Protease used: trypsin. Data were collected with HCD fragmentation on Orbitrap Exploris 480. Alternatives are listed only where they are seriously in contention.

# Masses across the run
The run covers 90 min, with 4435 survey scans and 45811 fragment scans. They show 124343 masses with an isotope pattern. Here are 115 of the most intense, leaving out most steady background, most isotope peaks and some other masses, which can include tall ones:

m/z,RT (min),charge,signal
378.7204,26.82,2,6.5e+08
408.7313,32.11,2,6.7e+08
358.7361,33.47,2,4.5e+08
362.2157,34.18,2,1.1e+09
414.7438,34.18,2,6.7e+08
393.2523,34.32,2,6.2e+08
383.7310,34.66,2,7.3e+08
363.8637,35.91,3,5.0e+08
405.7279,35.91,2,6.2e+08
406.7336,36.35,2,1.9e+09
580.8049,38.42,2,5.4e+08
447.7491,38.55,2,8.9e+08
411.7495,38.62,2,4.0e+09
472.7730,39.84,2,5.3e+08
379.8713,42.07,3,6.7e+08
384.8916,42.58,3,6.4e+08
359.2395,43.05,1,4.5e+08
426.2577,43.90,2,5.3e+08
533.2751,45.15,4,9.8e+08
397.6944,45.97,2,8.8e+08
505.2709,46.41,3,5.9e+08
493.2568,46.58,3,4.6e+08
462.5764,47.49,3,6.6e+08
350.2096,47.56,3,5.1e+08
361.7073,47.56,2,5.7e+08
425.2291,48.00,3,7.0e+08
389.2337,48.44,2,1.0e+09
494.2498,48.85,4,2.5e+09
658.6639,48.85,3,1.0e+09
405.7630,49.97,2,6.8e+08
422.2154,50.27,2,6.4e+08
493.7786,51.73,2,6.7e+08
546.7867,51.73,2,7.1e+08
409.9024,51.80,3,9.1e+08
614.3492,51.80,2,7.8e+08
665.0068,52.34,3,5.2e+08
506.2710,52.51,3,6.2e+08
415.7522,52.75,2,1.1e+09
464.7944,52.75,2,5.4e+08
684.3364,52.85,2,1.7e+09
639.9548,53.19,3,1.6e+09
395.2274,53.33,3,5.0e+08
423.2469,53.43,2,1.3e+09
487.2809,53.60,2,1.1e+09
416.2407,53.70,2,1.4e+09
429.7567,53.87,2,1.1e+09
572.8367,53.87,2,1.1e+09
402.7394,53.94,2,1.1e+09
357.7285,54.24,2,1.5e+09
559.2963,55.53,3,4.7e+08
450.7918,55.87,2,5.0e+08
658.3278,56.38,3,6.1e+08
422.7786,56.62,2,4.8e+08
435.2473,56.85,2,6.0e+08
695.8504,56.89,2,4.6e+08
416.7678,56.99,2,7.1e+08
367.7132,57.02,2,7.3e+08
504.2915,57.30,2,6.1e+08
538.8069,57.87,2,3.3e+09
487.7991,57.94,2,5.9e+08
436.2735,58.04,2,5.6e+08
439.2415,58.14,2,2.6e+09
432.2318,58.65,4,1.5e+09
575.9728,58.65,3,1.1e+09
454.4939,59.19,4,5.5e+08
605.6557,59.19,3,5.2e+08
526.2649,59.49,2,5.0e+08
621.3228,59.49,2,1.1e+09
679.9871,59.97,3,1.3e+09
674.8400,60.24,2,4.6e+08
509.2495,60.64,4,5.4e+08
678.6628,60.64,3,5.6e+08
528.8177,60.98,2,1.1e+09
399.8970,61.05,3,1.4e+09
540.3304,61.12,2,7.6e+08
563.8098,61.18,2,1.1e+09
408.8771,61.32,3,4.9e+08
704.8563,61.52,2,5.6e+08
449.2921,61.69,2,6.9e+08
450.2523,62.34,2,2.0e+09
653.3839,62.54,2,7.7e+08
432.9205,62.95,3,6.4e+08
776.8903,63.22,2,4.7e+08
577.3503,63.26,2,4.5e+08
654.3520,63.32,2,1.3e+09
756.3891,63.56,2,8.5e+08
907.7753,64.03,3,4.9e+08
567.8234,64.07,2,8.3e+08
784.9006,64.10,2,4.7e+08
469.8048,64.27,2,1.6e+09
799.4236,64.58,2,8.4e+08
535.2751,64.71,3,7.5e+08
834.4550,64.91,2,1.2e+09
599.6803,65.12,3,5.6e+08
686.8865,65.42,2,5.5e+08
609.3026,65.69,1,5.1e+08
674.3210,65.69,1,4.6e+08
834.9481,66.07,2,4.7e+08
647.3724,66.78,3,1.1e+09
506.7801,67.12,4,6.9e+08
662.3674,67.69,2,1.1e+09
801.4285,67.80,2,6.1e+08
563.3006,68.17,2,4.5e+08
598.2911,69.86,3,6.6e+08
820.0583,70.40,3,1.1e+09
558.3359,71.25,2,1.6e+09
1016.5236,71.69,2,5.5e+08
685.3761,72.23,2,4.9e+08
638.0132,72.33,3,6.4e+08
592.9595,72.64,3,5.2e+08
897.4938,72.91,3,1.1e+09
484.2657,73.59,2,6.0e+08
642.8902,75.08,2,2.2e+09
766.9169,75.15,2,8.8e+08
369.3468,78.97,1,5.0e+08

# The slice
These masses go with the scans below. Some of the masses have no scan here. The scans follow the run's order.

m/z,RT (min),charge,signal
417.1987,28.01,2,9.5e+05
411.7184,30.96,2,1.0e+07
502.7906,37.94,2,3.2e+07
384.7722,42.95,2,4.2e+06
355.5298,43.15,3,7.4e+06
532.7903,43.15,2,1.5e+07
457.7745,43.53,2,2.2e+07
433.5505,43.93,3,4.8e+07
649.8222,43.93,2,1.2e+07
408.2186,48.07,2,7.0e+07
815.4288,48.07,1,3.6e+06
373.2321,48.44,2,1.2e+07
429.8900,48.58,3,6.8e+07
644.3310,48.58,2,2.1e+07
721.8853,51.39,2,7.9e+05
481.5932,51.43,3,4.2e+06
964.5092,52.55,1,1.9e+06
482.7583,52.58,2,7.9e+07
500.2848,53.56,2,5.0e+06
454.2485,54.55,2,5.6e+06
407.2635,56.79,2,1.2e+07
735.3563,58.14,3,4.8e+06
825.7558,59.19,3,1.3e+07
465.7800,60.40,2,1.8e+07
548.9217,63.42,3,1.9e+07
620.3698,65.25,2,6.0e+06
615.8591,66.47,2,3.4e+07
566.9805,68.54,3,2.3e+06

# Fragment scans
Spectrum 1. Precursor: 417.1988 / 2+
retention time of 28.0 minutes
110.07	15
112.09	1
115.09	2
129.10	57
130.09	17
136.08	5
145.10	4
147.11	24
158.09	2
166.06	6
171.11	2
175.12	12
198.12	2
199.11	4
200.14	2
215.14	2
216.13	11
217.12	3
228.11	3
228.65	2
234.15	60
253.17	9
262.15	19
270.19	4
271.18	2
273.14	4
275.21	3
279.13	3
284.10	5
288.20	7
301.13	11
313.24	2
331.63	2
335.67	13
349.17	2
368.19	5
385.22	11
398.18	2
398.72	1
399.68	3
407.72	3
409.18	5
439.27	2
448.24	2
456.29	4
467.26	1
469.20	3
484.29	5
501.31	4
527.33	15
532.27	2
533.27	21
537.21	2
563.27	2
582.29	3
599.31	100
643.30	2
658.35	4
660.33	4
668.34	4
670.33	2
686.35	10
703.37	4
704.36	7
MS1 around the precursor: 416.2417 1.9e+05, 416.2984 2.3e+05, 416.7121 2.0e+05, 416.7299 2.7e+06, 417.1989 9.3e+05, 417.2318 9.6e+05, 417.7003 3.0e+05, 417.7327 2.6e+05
Putative peptide: YHGVDSR
How sure: high, 90%
Annotation: 533.27 -> y5, 262.15 -> y2, 110.07 -> imm H, 335.67 -> y6^2+, 175.12 -> y1, 301.13 -> b2, 136.08 -> imm Y, 273.14 -> a2, 158.09 -> y1-NH3, 670.33 -> y6, 112.09 -> imm R-NH3

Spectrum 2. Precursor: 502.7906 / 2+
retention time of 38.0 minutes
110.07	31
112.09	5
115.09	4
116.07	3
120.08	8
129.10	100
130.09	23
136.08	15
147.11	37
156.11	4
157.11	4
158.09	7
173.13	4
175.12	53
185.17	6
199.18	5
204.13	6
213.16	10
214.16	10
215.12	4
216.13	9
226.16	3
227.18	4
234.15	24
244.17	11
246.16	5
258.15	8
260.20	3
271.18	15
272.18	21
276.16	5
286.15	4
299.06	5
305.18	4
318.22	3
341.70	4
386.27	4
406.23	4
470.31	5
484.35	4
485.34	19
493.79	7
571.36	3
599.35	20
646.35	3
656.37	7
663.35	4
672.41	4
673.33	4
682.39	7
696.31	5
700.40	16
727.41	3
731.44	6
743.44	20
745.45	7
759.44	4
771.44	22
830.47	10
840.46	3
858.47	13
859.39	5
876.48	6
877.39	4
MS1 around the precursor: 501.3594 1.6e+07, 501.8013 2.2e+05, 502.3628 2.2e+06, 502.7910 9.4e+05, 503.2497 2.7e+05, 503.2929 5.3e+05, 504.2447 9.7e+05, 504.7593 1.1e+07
Putative peptide: RISIETASK
How sure: very high, 99%
Annotation: 129.10 -> y1-H2O, 147.11 -> y1, 234.15 -> y2, 130.09 -> y1-NH3, 771.44 -> b7, 743.44 -> a7, 599.35 -> b5, 700.40 -> b6, 858.47 -> b8, 830.47 -> a8, 216.13 -> y2-H2O, 682.39 -> b6-H2O, 493.79 -> parent-H2O^2+, 112.09 -> imm R-NH3, 470.31 -> b4, 406.23 -> y4, 305.18 -> y3, 341.70 -> b6-H2O^2+, 672.41 -> a6, 840.46 -> b8-H2O, 571.36 -> a5

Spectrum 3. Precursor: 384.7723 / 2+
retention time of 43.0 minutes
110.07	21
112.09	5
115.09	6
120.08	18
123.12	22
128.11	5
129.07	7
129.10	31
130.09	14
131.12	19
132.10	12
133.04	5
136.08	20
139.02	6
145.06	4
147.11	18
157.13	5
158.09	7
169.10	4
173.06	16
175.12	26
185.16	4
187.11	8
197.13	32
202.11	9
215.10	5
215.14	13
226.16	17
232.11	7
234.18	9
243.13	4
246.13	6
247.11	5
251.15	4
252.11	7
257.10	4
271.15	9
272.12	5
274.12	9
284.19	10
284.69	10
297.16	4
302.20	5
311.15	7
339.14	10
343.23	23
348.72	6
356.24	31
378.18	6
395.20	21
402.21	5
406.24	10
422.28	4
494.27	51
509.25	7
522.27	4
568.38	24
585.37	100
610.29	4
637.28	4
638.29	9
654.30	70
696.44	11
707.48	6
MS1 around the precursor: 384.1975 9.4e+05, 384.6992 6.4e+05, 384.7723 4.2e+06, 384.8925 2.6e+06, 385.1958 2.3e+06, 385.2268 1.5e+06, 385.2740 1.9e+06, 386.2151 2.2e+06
Putative peptide: no confident match

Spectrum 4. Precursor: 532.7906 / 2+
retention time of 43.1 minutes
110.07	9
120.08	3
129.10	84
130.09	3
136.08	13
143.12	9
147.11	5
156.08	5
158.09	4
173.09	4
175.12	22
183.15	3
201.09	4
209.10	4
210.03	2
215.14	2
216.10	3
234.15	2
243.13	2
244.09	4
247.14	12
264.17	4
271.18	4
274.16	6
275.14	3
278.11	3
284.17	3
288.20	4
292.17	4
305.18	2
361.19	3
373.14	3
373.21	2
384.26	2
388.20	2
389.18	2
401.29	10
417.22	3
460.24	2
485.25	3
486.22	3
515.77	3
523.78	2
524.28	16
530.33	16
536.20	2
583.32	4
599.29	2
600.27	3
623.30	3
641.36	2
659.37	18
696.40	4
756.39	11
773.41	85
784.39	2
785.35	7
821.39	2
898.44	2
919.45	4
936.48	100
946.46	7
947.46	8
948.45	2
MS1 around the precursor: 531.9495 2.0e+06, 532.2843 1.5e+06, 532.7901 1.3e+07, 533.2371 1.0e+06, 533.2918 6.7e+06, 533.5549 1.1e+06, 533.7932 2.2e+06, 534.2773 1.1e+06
Putative peptide: KYNEELLR
How sure: very high, 99%
Annotation: 936.48 -> y7, 773.41 -> y6, 175.12 -> y1, 659.37 -> y5, 524.28 -> parent-NH3^2+, 530.33 -> y4, 136.08 -> imm Y, 756.39 -> y6-NH3, 401.29 -> y3, 274.16 -> b2-H2O, 288.20 -> y2, 292.17 -> b2, 919.45 -> y7-NH3, 244.09 -> int(NE), 271.18 -> y2-NH3, 158.09 -> y1-NH3, 264.17 -> a2, 275.14 -> b2-NH3, 373.14 -> int(NEE), 486.22 -> int(NEEL), 216.10 -> int(NE-CO), 278.11 -> int(YN), 389.18 -> b3-NH3, 536.20 -> int(YNEE), 388.20 -> b3-H2O, 384.26 -> y3-NH3, 215.14 -> int(EL-CO), 523.78 -> parent-H2O^2+, 641.36 -> y5-H2O, 243.13 -> int(EL)

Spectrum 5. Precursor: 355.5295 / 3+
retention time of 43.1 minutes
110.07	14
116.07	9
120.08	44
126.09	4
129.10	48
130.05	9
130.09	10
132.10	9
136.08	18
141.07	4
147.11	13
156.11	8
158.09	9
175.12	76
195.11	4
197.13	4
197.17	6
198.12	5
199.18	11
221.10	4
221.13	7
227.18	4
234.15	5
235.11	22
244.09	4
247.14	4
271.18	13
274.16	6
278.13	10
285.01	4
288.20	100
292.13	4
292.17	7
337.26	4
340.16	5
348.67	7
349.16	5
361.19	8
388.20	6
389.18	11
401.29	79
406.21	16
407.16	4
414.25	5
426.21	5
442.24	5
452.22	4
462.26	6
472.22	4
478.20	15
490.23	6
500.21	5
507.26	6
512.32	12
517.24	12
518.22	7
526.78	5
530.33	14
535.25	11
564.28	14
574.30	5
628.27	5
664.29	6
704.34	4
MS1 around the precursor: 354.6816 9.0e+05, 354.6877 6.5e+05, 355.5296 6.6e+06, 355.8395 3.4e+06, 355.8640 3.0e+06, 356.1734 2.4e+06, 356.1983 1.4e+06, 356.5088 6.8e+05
The same neutral mass as scan 4, in a different charge state and at about the same time. Shared peaks include that scan's b2, y1, y2, y3 and y4.
Putative peptide: KYNEELLR
How sure: very high, 99%
Annotation: 288.20 -> y2, 401.29 -> y3, 175.12 -> y1, 136.08 -> imm Y, 406.21 -> b3, 530.33 -> y4, 271.18 -> y2-NH3, 512.32 -> y4-H2O, 517.24 -> b4-H2O, 389.18 -> b3-NH3, 535.25 -> b4, 199.18 -> int(LL-CO), 158.09 -> y1-NH3, 518.22 -> b4-NH3, 292.17 -> b2, 388.20 -> b3-H2O, 507.26 -> a4, 274.16 -> b2-H2O, 664.29 -> b5, 227.18 -> int(LL), 407.16 -> int(YNE), 244.09 -> int(NE)

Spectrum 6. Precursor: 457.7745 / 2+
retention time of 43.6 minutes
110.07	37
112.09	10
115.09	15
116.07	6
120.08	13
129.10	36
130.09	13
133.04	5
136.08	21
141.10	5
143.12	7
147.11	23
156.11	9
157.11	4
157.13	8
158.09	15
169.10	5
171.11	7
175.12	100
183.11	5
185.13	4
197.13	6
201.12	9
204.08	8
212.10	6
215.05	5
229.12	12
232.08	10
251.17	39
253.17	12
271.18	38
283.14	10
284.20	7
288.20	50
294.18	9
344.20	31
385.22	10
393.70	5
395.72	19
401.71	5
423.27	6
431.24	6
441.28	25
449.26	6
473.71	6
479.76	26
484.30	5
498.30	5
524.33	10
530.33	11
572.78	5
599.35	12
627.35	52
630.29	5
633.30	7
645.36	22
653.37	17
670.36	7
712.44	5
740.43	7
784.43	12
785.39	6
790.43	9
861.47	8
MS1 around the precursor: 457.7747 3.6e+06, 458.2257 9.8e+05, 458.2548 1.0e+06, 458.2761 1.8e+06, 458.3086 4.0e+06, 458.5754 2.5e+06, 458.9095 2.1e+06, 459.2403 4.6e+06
Putative peptide: IRDIEIR
How sure: very high, 98%
Annotation: 175.12 -> y1, 627.35 -> b5, 288.20 -> y2, 271.18 -> y2-NH3, 645.36 -> y5, 158.09 -> y1-NH3, 599.35 -> a5, 253.17 -> b2-NH3, 784.43 -> y6-NH3, 530.33 -> y4, 112.09 -> imm R-NH3, 385.22 -> b3, 740.43 -> b6, 449.26 -> parent-NH3^2+, 712.44 -> a6, 498.30 -> b4, 157.11 -> y1-H2O

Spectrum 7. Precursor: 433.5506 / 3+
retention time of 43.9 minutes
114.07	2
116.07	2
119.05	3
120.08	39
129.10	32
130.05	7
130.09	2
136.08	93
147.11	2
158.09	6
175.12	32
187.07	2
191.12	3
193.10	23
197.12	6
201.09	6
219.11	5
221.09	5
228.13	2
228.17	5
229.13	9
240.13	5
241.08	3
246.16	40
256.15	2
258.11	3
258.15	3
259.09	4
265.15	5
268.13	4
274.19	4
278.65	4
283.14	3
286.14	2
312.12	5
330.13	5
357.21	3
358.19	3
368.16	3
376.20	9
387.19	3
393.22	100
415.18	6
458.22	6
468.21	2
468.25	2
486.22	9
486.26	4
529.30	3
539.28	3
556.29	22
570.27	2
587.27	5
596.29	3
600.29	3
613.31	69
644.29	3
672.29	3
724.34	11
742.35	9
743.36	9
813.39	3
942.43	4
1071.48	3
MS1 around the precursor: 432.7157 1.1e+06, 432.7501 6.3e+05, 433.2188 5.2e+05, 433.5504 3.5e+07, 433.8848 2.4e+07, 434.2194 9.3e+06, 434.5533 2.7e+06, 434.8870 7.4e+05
Putative peptide: VKEEAEGYFAR
How sure: very high, 99%
Annotation: 393.22 -> y3, 136.08 -> imm Y, 613.31 -> y5, 246.16 -> y2, 120.08 -> imm F, 175.12 -> y1, 193.10 -> int(GY-CO), 556.29 -> y4, 724.34 -> y6-H2O, 376.20 -> y3-NH3, 743.36 -> b7, 229.13 -> y2-NH3, 742.35 -> y6, 201.09 -> int(EA), 458.22 -> int(KEEA), 158.09 -> y1-NH3, 197.12 -> y3^2+, 312.12 -> int(EEA-H2O), 240.13 -> int(KE-H2O), 219.11 -> int(FA), 330.13 -> int(EEA), 221.09 -> int(GY), 228.17 -> b2, 259.09 -> int(EE), 278.65 -> y4^2+, 942.43 -> y8, 486.26 -> b4, 258.15 -> int(KE), 357.21 -> b3, 600.29 -> y10^2+, 1071.48 -> y9, 241.08 -> int(EE-H2O), 191.12 -> int(FA-CO), 387.19 -> int(KEE), 258.11 -> int(AEG), 539.28 -> b5-H2O, 813.39 -> y7, 368.16 -> int(GYF), 596.29 -> y5-NH3, 187.07 -> int(EG), 468.25 -> b4-H2O

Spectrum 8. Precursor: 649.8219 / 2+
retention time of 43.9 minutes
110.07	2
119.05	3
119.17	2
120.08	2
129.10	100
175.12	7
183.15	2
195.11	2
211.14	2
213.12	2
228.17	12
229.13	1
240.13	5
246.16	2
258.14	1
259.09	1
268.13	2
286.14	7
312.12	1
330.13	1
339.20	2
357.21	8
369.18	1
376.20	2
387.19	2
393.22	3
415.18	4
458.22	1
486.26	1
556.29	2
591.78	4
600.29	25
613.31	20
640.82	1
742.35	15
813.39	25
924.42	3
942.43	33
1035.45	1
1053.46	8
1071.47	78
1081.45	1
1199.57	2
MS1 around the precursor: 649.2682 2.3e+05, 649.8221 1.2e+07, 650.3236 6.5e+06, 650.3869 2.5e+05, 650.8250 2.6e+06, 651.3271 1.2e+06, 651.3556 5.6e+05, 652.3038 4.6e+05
Same neutral mass as scan 7, in a different charge state and at about the same time. Recurring here: that scan's y3, y4, y5, y6, y7, y8, y9 and y10^2+.
Putative peptide: VKEEAEGYFAR
How sure: very high, 99%
Annotation: 1071.47 -> y9, 942.43 -> y8, 813.39 -> y7, 600.29 -> y10^2+, 613.31 -> y5, 742.35 -> y6, 228.17 -> b2, 357.21 -> b3, 1053.46 -> y9-H2O, 175.12 -> y1, 240.13 -> int(KE-H2O), 591.78 -> y10-NH3^2+, 393.22 -> y3, 924.42 -> y8-H2O, 1199.57 -> y10, 376.20 -> y3-NH3, 339.20 -> b3-H2O, 556.29 -> y4, 211.14 -> b2-NH3, 246.16 -> y2, 120.08 -> imm F, 387.19 -> int(KEE), 458.22 -> int(KEEA), 640.82 -> parent-H2O^2+, 330.13 -> int(EEA), 258.14 -> int(KE), 486.26 -> b4, 312.12 -> int(EEA-H2O), 229.13 -> y2-NH3, 259.09 -> int(EE), 369.18 -> int(KEE-H2O)

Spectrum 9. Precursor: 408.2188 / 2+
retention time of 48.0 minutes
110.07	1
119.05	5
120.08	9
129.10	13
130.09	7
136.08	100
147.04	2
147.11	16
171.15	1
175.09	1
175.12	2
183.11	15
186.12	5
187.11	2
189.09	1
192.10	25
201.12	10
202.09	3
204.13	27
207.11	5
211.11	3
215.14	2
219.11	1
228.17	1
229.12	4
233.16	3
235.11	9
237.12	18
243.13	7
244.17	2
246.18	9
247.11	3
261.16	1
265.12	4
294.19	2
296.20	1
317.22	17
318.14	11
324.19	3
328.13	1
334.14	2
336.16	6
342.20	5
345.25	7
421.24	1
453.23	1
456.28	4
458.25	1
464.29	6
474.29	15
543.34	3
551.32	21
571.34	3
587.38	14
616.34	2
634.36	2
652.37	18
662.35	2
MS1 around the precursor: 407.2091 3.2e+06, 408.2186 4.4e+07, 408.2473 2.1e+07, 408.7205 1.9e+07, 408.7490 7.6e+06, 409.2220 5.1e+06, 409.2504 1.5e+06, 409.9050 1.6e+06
Putative peptide: YTSFIGK
How sure: high, 95%
Annotation: 136.08 -> imm Y, 204.13 -> y2, 551.32 -> y5, 237.12 -> a2, 652.37 -> y6, 317.22 -> y3, 147.11 -> y1, 129.10 -> y1-H2O, 318.14 -> int(TSF-H2O), 120.08 -> imm F, 235.11 -> int(SF), 130.09 -> y1-NH3, 336.16 -> int(TSF), 464.29 -> y4, 207.11 -> int(SF-CO), 186.12 -> y2-H2O, 265.12 -> b2, 233.16 -> int(FI-CO), 247.11 -> b2-H2O, 187.11 -> y2-NH3, 634.36 -> y6-H2O, 334.14 -> b3-H2O, 261.16 -> int(FI), 189.09 -> int(TS)

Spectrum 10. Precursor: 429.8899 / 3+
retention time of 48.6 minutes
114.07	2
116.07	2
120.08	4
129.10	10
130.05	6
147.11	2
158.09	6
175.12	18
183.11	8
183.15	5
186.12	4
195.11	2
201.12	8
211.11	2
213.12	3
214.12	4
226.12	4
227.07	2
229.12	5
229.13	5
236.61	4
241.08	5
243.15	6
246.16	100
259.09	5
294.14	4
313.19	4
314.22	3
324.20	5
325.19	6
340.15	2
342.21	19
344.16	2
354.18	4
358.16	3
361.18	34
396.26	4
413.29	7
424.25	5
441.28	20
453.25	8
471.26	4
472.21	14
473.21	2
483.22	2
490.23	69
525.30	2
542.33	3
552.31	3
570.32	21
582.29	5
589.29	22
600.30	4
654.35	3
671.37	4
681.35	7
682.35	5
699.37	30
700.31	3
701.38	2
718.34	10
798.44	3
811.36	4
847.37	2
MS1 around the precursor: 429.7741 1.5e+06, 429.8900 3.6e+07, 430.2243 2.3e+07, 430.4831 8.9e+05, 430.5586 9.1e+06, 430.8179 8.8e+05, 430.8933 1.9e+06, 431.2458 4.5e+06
Putative peptide: KNVVEEVEDAR
How sure: very high, 99%
Annotation: 246.16 -> y2, 490.23 -> y4, 361.18 -> y3, 699.37 -> b6, 589.29 -> y5, 570.32 -> b5, 441.28 -> b4, 342.21 -> b3, 175.12 -> y1, 472.21 -> y4-H2O, 718.34 -> y6, 201.12 -> int(VE-CO), 681.35 -> b6-H2O, 413.29 -> a4, 158.09 -> y1-NH3, 243.15 -> b2, 325.19 -> b3-NH3, 241.08 -> int(EE-H2O), 324.20 -> b3-H2O, 229.13 -> y2-NH3, 229.12 -> int(VE), 424.25 -> b4-NH3, 259.09 -> int(EE), 214.12 -> int(NV), 313.19 -> int(NVV), 236.61 -> y4-H2O^2+, 226.12 -> b2-NH3, 671.37 -> a6, 186.12 -> int(NV-CO), 552.31 -> b5-H2O, 314.22 -> a3, 358.16 -> int(VEE), 542.33 -> a5, 798.44 -> b7, 344.16 -> y3-NH3, 847.37 -> y7, 211.11 -> int(VE-H2O), 340.15 -> int(VEE-H2O)

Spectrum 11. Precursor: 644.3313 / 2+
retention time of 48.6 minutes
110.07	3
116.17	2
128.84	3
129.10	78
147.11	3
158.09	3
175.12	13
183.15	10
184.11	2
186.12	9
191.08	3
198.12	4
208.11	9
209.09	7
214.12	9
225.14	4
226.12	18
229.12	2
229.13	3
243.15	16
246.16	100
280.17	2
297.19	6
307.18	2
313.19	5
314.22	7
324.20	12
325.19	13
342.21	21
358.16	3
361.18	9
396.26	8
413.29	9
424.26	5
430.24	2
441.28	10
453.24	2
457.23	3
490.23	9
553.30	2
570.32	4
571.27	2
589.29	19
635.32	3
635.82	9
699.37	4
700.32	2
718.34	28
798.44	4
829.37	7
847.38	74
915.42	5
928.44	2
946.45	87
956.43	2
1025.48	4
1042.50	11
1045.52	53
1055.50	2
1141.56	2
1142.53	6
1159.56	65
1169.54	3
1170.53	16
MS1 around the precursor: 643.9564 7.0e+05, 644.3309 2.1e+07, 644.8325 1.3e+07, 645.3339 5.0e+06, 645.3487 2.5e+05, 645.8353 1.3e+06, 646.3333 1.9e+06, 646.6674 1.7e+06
The same neutral mass as scan 10, in a different charge state and at about the same time. The peaks in common include that scan's b7, y1, y2, y3, y4, y5, y6 and y7.
Putative peptide: KNVVEEVEDAR
How sure: very high, 99%
Annotation: 246.16 -> y2, 946.45 -> y8, 847.38 -> y7, 1159.56 -> y10, 1045.52 -> y9, 718.34 -> y6, 342.21 -> b3, 589.29 -> y5, 226.12 -> b2-NH3, 243.15 -> b2, 325.19 -> b3-NH3, 175.12 -> y1, 324.20 -> b3-H2O, 1042.50 -> b9, 441.28 -> b4, 214.12 -> int(NV), 635.82 -> parent-NH3^2+, 361.18 -> y3, 490.23 -> y4, 186.12 -> int(NV-CO), 413.29 -> a4, 314.22 -> a3, 829.37 -> y7-H2O, 1142.53 -> y10-NH3, 313.19 -> int(NVV), 424.26 -> b4-NH3, 225.14 -> b2-H2O, 699.37 -> b6, 570.32 -> b5, 798.44 -> b7, 1025.48 -> b9-NH3, 358.16 -> int(VEE), 229.13 -> y2-NH3, 158.09 -> y1-NH3, 635.32 -> parent-H2O^2+, 457.23 -> int(VVEE), 553.30 -> b5-NH3, 571.27 -> y10-H2O^2+, 229.12 -> int(VE), 700.32 -> y6-H2O, 928.44 -> y8-H2O

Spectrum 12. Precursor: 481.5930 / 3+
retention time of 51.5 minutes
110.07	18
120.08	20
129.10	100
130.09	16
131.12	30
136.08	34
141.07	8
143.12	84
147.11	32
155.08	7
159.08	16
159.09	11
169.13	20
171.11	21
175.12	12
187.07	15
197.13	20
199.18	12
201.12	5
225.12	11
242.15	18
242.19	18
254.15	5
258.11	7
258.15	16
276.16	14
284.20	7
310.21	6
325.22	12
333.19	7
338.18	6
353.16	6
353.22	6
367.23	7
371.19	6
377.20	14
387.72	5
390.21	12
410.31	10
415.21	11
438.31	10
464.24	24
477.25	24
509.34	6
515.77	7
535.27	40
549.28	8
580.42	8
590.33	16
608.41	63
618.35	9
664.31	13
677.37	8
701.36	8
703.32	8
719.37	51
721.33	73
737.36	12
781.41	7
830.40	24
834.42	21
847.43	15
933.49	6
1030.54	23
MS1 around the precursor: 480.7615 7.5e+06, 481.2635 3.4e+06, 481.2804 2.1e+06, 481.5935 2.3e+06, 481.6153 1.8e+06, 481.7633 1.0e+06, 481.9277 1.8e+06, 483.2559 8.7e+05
Putative peptide: GHGTPVLYGTLAEK
How sure: high, 90%
Annotation: 129.10 -> y1-H2O, 136.08 -> imm Y, 147.11 -> y1, 110.07 -> imm H, 258.15 -> y2-H2O, 130.09 -> y1-NH3, 276.16 -> y2, 618.35 -> y6, 549.28 -> b6, 781.41 -> y7, 353.16 -> b4
Probable second peptide in the scan: LQEISGWK [z=2] - 242.15 -> b2, 333.19 -> y2, 371.19 -> b3, 390.21 -> y3, 477.25 -> y4, 590.33 -> y5, 719.37 -> y6, 847.43 -> y7

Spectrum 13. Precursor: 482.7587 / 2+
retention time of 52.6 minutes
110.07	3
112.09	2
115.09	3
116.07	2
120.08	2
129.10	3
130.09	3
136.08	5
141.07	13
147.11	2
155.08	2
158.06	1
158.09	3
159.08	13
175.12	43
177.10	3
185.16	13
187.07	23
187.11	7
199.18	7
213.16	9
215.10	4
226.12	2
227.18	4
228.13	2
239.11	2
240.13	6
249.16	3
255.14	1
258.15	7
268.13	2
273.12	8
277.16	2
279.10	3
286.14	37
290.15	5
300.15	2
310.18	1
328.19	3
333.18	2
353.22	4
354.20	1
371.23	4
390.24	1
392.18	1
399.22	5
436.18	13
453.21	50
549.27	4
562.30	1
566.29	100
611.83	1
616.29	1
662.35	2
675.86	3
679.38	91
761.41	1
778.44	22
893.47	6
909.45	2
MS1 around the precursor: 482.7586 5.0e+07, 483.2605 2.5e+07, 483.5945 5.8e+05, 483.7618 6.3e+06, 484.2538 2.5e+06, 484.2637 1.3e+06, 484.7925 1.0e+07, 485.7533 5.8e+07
Putative peptide: ADVLIYDR
How sure: very high, 99%
Annotation: 566.29 -> y4, 679.38 -> y5, 453.21 -> y3, 175.12 -> y1, 286.14 -> b3, 187.07 -> b2, 778.44 -> y6, 185.16 -> int(VL-CO), 436.18 -> y3-NH3, 159.08 -> a2, 213.16 -> int(VL), 273.12 -> y2-NH3, 187.11 -> int(DV-CO), 258.15 -> a3, 199.18 -> int(LI-CO), 893.47 -> y7, 399.22 -> b4, 290.15 -> y2, 136.08 -> imm Y, 227.18 -> int(LI), 549.27 -> y4-NH3, 371.23 -> a4, 215.10 -> int(DV), 249.16 -> int(IY-CO), 158.09 -> y1-NH3, 279.10 -> int(YD), 328.19 -> int(DVL), 277.16 -> int(IY), 112.09 -> imm R-NH3, 662.35 -> y5-NH3, 268.13 -> b3-H2O, 392.18 -> int(IYD), 390.24 -> int(LIY)

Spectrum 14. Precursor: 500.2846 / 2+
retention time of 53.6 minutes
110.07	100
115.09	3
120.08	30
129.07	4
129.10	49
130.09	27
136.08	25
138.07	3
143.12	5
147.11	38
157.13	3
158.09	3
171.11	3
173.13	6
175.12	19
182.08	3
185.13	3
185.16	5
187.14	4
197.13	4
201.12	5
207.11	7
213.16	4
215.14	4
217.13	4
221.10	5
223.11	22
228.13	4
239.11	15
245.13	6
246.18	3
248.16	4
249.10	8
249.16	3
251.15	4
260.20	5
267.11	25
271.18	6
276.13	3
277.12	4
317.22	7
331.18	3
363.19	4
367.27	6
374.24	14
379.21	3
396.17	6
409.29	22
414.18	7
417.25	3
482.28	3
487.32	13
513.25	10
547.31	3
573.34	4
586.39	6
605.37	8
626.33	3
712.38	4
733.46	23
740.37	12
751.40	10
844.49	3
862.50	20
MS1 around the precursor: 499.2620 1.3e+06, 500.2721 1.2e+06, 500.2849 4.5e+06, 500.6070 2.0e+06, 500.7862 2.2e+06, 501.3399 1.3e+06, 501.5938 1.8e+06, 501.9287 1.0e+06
Putative peptide: HEFVLGGLK
How sure: very high, 99%
Annotation: 110.07 -> imm H, 129.10 -> y1-H2O, 147.11 -> y1, 120.08 -> imm F, 130.09 -> y1-NH3, 267.11 -> b2, 733.46 -> y7, 862.50 -> y8, 239.11 -> a2, 374.24 -> y4, 487.32 -> y5, 740.37 -> b7, 513.25 -> b4, 249.10 -> b2-H2O, 317.22 -> y3, 414.18 -> b3, 396.17 -> b3-H2O, 586.39 -> y6, 143.12 -> int(LG-CO), 185.16 -> int(VL-CO), 260.20 -> y2, 213.16 -> int(VL), 228.13 -> int(LGG), 277.12 -> int(EF), 712.38 -> a7, 844.49 -> y8-H2O, 626.33 -> b5, 417.25 -> int(FVLG), 171.11 -> int(LG)

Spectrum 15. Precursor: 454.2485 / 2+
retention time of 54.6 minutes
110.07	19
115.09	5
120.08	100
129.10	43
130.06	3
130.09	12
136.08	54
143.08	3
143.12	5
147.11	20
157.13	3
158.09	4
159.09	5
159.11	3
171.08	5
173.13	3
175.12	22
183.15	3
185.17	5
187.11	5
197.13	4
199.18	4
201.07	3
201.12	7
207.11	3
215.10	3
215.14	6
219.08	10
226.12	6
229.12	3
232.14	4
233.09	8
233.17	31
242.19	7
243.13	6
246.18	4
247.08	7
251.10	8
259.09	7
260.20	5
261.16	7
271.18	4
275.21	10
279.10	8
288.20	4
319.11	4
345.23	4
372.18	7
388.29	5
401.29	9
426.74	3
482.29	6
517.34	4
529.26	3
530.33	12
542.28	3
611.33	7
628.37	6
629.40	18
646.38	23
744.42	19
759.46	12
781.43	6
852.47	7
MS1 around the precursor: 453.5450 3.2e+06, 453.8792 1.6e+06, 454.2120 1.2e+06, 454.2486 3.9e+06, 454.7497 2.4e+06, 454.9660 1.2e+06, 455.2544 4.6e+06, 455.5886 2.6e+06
Putative peptide: YDVEIIR
How sure: very high, 99%
Annotation: 136.08 -> imm Y, 175.12 -> y1, 744.42 -> y6, 629.40 -> y5, 530.33 -> y4, 401.29 -> y3, 251.10 -> a2, 279.10 -> b2, 158.09 -> y1-NH3, 288.20 -> y2, 271.18 -> y2-NH3

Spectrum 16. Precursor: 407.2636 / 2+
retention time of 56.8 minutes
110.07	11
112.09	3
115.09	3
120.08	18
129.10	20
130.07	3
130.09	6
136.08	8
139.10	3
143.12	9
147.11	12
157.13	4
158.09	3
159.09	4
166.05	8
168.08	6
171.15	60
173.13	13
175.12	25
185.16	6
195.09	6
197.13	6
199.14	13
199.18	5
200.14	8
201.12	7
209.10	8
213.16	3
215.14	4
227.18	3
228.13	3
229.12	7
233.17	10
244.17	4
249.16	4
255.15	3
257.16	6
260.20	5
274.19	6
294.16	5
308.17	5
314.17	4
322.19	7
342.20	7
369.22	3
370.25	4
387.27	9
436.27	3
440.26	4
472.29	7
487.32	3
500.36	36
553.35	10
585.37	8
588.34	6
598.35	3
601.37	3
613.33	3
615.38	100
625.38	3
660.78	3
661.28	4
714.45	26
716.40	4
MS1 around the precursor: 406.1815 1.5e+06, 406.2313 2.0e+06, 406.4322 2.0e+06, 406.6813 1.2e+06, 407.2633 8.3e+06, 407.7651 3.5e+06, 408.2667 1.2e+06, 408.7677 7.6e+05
Putative peptide: VVDLLVR
How sure: very high, 99%
Annotation: 615.38 -> y5, 171.15 -> a2, 500.36 -> y4, 714.45 -> y6, 175.12 -> y1, 199.14 -> b2, 387.27 -> y3, 201.12 -> int(DL-CO), 229.12 -> int(DL), 342.20 -> int(DLL), 257.16 -> y2-NH3, 274.19 -> y2, 185.16 -> int(LV-CO), 199.18 -> int(LL-CO), 314.17 -> b3, 370.25 -> y3-NH3, 227.18 -> int(LL), 112.09 -> imm R-NH3, 598.35 -> y5-NH3, 213.16 -> int(LV), 158.09 -> y1-NH3

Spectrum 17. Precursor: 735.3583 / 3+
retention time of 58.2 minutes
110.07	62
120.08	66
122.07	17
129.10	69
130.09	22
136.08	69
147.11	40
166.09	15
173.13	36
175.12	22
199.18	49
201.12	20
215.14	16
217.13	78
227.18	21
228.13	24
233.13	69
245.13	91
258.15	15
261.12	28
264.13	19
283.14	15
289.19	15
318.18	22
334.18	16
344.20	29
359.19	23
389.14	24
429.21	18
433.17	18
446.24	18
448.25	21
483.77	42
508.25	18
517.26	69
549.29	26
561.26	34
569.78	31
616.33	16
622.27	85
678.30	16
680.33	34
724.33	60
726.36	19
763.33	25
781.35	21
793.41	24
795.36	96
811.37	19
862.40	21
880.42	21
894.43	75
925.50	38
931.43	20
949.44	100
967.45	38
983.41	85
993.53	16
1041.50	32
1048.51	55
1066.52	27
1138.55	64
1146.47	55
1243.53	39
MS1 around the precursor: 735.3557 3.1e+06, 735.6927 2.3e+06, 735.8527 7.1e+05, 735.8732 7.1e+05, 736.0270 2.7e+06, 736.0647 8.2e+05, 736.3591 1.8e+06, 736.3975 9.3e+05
Putative peptide: EAVAHGDTVSVPFVAYDQNGK
How sure: very high, 99%
Annotation: 949.44 -> b10-H2O, 795.36 -> y7, 245.13 -> int(PF), 217.13 -> int(PF-CO), 894.43 -> y8, 136.08 -> imm Y, 129.10 -> y1-H2O, 120.08 -> imm F, 1138.55 -> y10, 110.07 -> imm H, 724.33 -> y6, 1048.51 -> b11-H2O, 147.11 -> y1, 967.45 -> b10, 173.13 -> int(TV-CO), 561.26 -> y5, 1041.50 -> y9, 569.78 -> y10^2+, 344.20 -> int(VPF), 1066.52 -> b11, 763.33 -> b8-H2O, 130.09 -> y1-NH3, 318.18 -> y3, 781.35 -> b8, 862.40 -> b9-H2O, 880.42 -> b9, 201.12 -> int(TV), 446.24 -> y4, 508.25 -> b5, 429.21 -> y4-NH3, 334.18 -> int(VAY)

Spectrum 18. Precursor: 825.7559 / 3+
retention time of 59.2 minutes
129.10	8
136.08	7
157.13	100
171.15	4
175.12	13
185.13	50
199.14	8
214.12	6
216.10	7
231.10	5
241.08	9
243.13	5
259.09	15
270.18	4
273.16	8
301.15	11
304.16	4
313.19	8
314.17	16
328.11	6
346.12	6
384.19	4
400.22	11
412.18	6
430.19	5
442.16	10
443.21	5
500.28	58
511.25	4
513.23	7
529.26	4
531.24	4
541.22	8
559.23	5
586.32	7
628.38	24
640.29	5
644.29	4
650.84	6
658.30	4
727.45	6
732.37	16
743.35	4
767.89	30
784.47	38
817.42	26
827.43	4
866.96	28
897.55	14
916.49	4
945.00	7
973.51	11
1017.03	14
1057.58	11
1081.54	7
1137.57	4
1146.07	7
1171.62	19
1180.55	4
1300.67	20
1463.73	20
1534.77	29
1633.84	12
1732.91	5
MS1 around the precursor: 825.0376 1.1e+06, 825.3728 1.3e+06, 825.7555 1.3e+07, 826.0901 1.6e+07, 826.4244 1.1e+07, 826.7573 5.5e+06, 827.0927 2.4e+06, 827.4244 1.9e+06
Putative peptide: AIEESGGVVVAYENC[+57.0215]IGVKPVER
How sure: very high, 99%
Annotation: 157.13 -> a2, 500.28 -> y4, 185.13 -> b2, 784.47 -> y7, 767.89 -> y13^2+, 1534.77 -> y13, 866.96 -> y15^2+, 817.42 -> y14^2+, 628.38 -> y5, 1463.73 -> y12, 1300.67 -> y11, 1171.62 -> y10, 732.37 -> y12^2+, 314.17 -> b3, 259.09 -> int(EE), 897.55 -> y8, 1017.03 -> y19^2+, 175.12 -> y1, 1633.84 -> y14, 301.15 -> int(SGGV), 973.51 -> y18^2+, 1057.58 -> y9, 241.08 -> int(EE-H2O), 199.14 -> int(VV), 313.19 -> int(GGVV), 136.08 -> imm Y, 1081.54 -> y20^2+, 1146.07 -> y21^2+, 945.00 -> y17^2+, 586.32 -> y10^2+, 650.84 -> y11^2+, 328.11 -> int(EES-H2O), 346.12 -> int(EES), 214.12 -> int(GGV), 727.45 -> y6, 243.13 -> int(IE), 443.21 -> b4, 231.10 -> int(EE-CO), 1732.91 -> y15, 171.15 -> int(VV-CO), 1137.57 -> y21-NH3^2+, 270.18 -> int(VVA), 916.49 -> y16^2+, 644.29 -> b7, 743.35 -> b8, 304.16 -> y2

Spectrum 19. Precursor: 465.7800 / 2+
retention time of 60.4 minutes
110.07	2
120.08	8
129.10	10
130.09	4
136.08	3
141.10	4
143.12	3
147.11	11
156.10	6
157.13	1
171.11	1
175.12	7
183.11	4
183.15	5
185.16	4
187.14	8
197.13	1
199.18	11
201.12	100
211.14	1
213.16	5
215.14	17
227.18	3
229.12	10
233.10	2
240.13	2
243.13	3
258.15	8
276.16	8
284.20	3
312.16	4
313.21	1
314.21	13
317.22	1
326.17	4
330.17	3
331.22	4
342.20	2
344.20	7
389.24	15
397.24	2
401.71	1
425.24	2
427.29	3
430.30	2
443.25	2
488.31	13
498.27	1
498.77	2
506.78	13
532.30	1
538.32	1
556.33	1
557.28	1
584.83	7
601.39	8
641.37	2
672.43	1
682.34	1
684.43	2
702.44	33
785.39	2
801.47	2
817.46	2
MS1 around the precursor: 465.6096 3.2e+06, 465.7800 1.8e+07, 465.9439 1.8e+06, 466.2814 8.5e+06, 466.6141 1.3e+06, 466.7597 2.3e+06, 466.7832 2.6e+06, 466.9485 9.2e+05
Putative peptide: ISEIVIEK
How sure: very high, 99%
Annotation: 201.12 -> b2, 215.14 -> int(EI-CO), 389.24 -> y3, 488.31 -> y4, 147.11 -> y1, 129.10 -> y1-H2O, 258.15 -> y2-H2O, 276.16 -> y2, 601.39 -> y5, 213.16 -> int(IV), 185.16 -> int(IV-CO), 130.09 -> y1-NH3, 183.11 -> b2-H2O, 312.16 -> b3-H2O, 243.13 -> int(EI), 330.17 -> b3, 425.24 -> b4-H2O, 342.20 -> int(EIV), 443.25 -> b4

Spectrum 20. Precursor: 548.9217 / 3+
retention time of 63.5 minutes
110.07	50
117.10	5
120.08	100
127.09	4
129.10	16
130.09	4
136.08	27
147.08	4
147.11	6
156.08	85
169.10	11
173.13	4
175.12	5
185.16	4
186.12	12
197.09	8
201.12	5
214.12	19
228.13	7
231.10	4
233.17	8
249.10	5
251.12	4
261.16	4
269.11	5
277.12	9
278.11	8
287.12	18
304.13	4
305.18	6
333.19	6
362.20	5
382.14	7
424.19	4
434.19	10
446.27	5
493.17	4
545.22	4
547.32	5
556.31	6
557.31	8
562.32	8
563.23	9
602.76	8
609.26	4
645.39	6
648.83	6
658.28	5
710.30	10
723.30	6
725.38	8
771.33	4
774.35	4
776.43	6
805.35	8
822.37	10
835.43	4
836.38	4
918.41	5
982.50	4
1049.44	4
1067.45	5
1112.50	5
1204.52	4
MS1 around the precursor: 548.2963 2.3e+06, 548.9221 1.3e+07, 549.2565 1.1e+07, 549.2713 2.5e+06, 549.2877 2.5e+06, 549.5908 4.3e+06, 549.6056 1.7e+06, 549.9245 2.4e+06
Putative peptide: VNVQHEDIFEFMH
How sure: very high, 99%
Annotation: 120.08 -> imm F, 156.08 -> y1, 110.07 -> imm H, 214.12 -> b2, 287.12 -> y2, 186.12 -> a2, 710.30 -> y5, 822.37 -> b7, 434.19 -> y3, 277.12 -> int(FE), 563.23 -> y4, 805.35 -> b7-NH3, 602.76 -> y9^2+, 197.09 -> b2-NH3, 233.17 -> int(IF-CO), 382.14 -> int(HED), 228.13 -> int(VQ), 1067.45 -> y8, 658.28 -> y10-NH3^2+, 269.11 -> y2-H2O, 545.22 -> y4-H2O, 424.19 -> int(FEF), 1204.52 -> y9, 261.16 -> int(IF), 1049.44 -> y8-H2O

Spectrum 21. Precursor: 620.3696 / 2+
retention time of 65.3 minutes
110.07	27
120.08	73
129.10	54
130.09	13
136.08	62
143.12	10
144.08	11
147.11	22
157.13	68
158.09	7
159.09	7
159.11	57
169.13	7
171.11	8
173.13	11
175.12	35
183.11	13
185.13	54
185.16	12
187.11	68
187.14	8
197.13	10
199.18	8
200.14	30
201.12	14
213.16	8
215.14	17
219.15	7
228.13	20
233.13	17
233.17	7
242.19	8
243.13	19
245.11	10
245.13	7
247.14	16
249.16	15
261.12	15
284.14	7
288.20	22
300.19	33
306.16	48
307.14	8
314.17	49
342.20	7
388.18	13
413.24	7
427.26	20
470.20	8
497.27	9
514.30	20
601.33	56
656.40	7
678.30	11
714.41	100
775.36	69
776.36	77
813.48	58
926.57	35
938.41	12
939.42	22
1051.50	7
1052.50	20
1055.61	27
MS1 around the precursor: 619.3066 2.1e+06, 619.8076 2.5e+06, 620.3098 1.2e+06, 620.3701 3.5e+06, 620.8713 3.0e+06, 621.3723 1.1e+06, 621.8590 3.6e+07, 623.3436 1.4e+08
Putative peptide: AIELVISPEIR
How sure: very high, 99%
Annotation: 714.41 -> y6, 157.13 -> a2, 813.48 -> y7, 601.33 -> y5, 185.13 -> b2, 314.17 -> b3, 175.12 -> y1, 926.57 -> y8, 300.19 -> int(VIS), 1055.61 -> y9, 288.20 -> y2, 514.30 -> y4, 427.26 -> b4, 497.27 -> y4-NH3, 342.20 -> int(ELV), 158.09 -> y1-NH3

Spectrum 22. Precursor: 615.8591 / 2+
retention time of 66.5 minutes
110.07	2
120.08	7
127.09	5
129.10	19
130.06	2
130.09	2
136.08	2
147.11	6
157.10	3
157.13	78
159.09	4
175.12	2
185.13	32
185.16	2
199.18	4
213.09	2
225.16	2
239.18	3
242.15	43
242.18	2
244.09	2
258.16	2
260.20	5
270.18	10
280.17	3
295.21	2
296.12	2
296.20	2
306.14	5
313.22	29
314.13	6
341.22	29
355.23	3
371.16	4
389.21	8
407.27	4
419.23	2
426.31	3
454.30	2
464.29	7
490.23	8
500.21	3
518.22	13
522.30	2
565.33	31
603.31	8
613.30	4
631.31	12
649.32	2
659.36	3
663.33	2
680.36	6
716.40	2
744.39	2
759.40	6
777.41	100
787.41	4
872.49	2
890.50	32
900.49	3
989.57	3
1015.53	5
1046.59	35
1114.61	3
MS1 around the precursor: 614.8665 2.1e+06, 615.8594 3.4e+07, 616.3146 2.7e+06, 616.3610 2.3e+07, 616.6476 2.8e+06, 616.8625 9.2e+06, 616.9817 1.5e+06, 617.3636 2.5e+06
Putative peptide: AIGVIPDTGFLK
How sure: very high, 99%
Annotation: 777.41 -> y7, 157.13 -> a2, 242.15 -> b3, 1046.59 -> y10, 890.50 -> y8, 185.13 -> b2, 565.33 -> y5, 313.22 -> a4, 341.22 -> b4, 129.10 -> y1-H2O, 518.22 -> int(PDTGF), 631.31 -> int(PDTGFL), 270.18 -> int(IGV), 389.21 -> y7^2+, 464.29 -> y4, 120.08 -> imm F, 314.13 -> int(PDT), 759.40 -> y7-H2O, 680.36 -> y6, 147.11 -> y1, 306.14 -> int(TGF), 260.20 -> y2, 407.27 -> y3, 371.16 -> int(PDTG), 426.31 -> a5, 157.10 -> int(GV), 989.57 -> y9, 872.49 -> y8-H2O, 242.18 -> y2-H2O, 213.09 -> int(PD), 296.12 -> int(PDT-H2O), 130.09 -> y1-NH3, 419.23 -> int(TGFL), 663.33 -> y6-NH3, 454.30 -> b5

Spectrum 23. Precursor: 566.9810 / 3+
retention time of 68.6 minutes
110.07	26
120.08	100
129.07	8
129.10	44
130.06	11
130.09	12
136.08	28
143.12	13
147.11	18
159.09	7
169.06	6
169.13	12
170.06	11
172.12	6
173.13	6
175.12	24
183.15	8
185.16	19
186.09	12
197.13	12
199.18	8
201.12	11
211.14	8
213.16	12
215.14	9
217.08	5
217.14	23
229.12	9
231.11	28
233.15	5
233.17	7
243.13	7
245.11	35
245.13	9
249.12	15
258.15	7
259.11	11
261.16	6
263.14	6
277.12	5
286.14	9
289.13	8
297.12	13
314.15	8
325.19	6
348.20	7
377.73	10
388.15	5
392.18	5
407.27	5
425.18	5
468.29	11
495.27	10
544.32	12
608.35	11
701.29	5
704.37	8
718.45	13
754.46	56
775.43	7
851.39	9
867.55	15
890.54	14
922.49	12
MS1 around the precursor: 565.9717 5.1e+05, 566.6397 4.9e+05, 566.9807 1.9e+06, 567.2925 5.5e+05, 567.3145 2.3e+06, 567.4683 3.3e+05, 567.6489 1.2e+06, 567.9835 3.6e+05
Putative peptide: EFEGQQIIPLHFLK
How sure: high, 90%
Annotation: 120.08 -> imm F, 754.46 -> y6, 129.10 -> y1-H2O, 110.07 -> imm H, 147.11 -> y1, 249.12 -> a2, 867.55 -> y7, 130.09 -> y1-NH3, 544.32 -> y4, 608.35 -> int(PLHFL), 259.11 -> b2-H2O, 377.73 -> y6^2+, 495.27 -> int(PLHF), 314.15 -> int(GQQ), 348.20 -> int(PLH), 407.27 -> y3, 277.12 -> b2, 701.29 -> b6-H2O, 388.15 -> b3-H2O

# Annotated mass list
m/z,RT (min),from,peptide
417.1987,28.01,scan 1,YHGVDSR
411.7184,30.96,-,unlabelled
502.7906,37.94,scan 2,RISIETASK
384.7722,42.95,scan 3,unlabelled
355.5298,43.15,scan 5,KYNEELLR
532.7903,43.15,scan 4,KYNEELLR
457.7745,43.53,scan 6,IRDIEIR
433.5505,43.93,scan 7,VKEEAEGYFAR
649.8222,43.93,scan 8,VKEEAEGYFAR
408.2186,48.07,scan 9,YTSFIGK
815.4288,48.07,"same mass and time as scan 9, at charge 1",YTSFIGK
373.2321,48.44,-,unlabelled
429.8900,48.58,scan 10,KNVVEEVEDAR
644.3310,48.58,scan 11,KNVVEEVEDAR
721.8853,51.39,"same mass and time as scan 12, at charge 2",GHGTPVLYGTLAEK
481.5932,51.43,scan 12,GHGTPVLYGTLAEK
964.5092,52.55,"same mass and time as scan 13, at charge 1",ADVLIYDR
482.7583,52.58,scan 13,ADVLIYDR
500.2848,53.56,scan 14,HEFVLGGLK
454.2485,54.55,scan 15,YDVEIIR
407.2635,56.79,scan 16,VVDLLVR
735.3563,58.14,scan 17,EAVAHGDTVSVPFVAYDQNGK
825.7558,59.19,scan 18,AIEESGGVVVAYENC[+57.0215]IGVKPVER
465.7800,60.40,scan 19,ISEIVIEK
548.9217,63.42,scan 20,VNVQHEDIFEFMH
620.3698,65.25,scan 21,AIELVISPEIR
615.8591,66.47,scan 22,AIGVIPDTGFLK
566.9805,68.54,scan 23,EFEGQQIIPLHFLK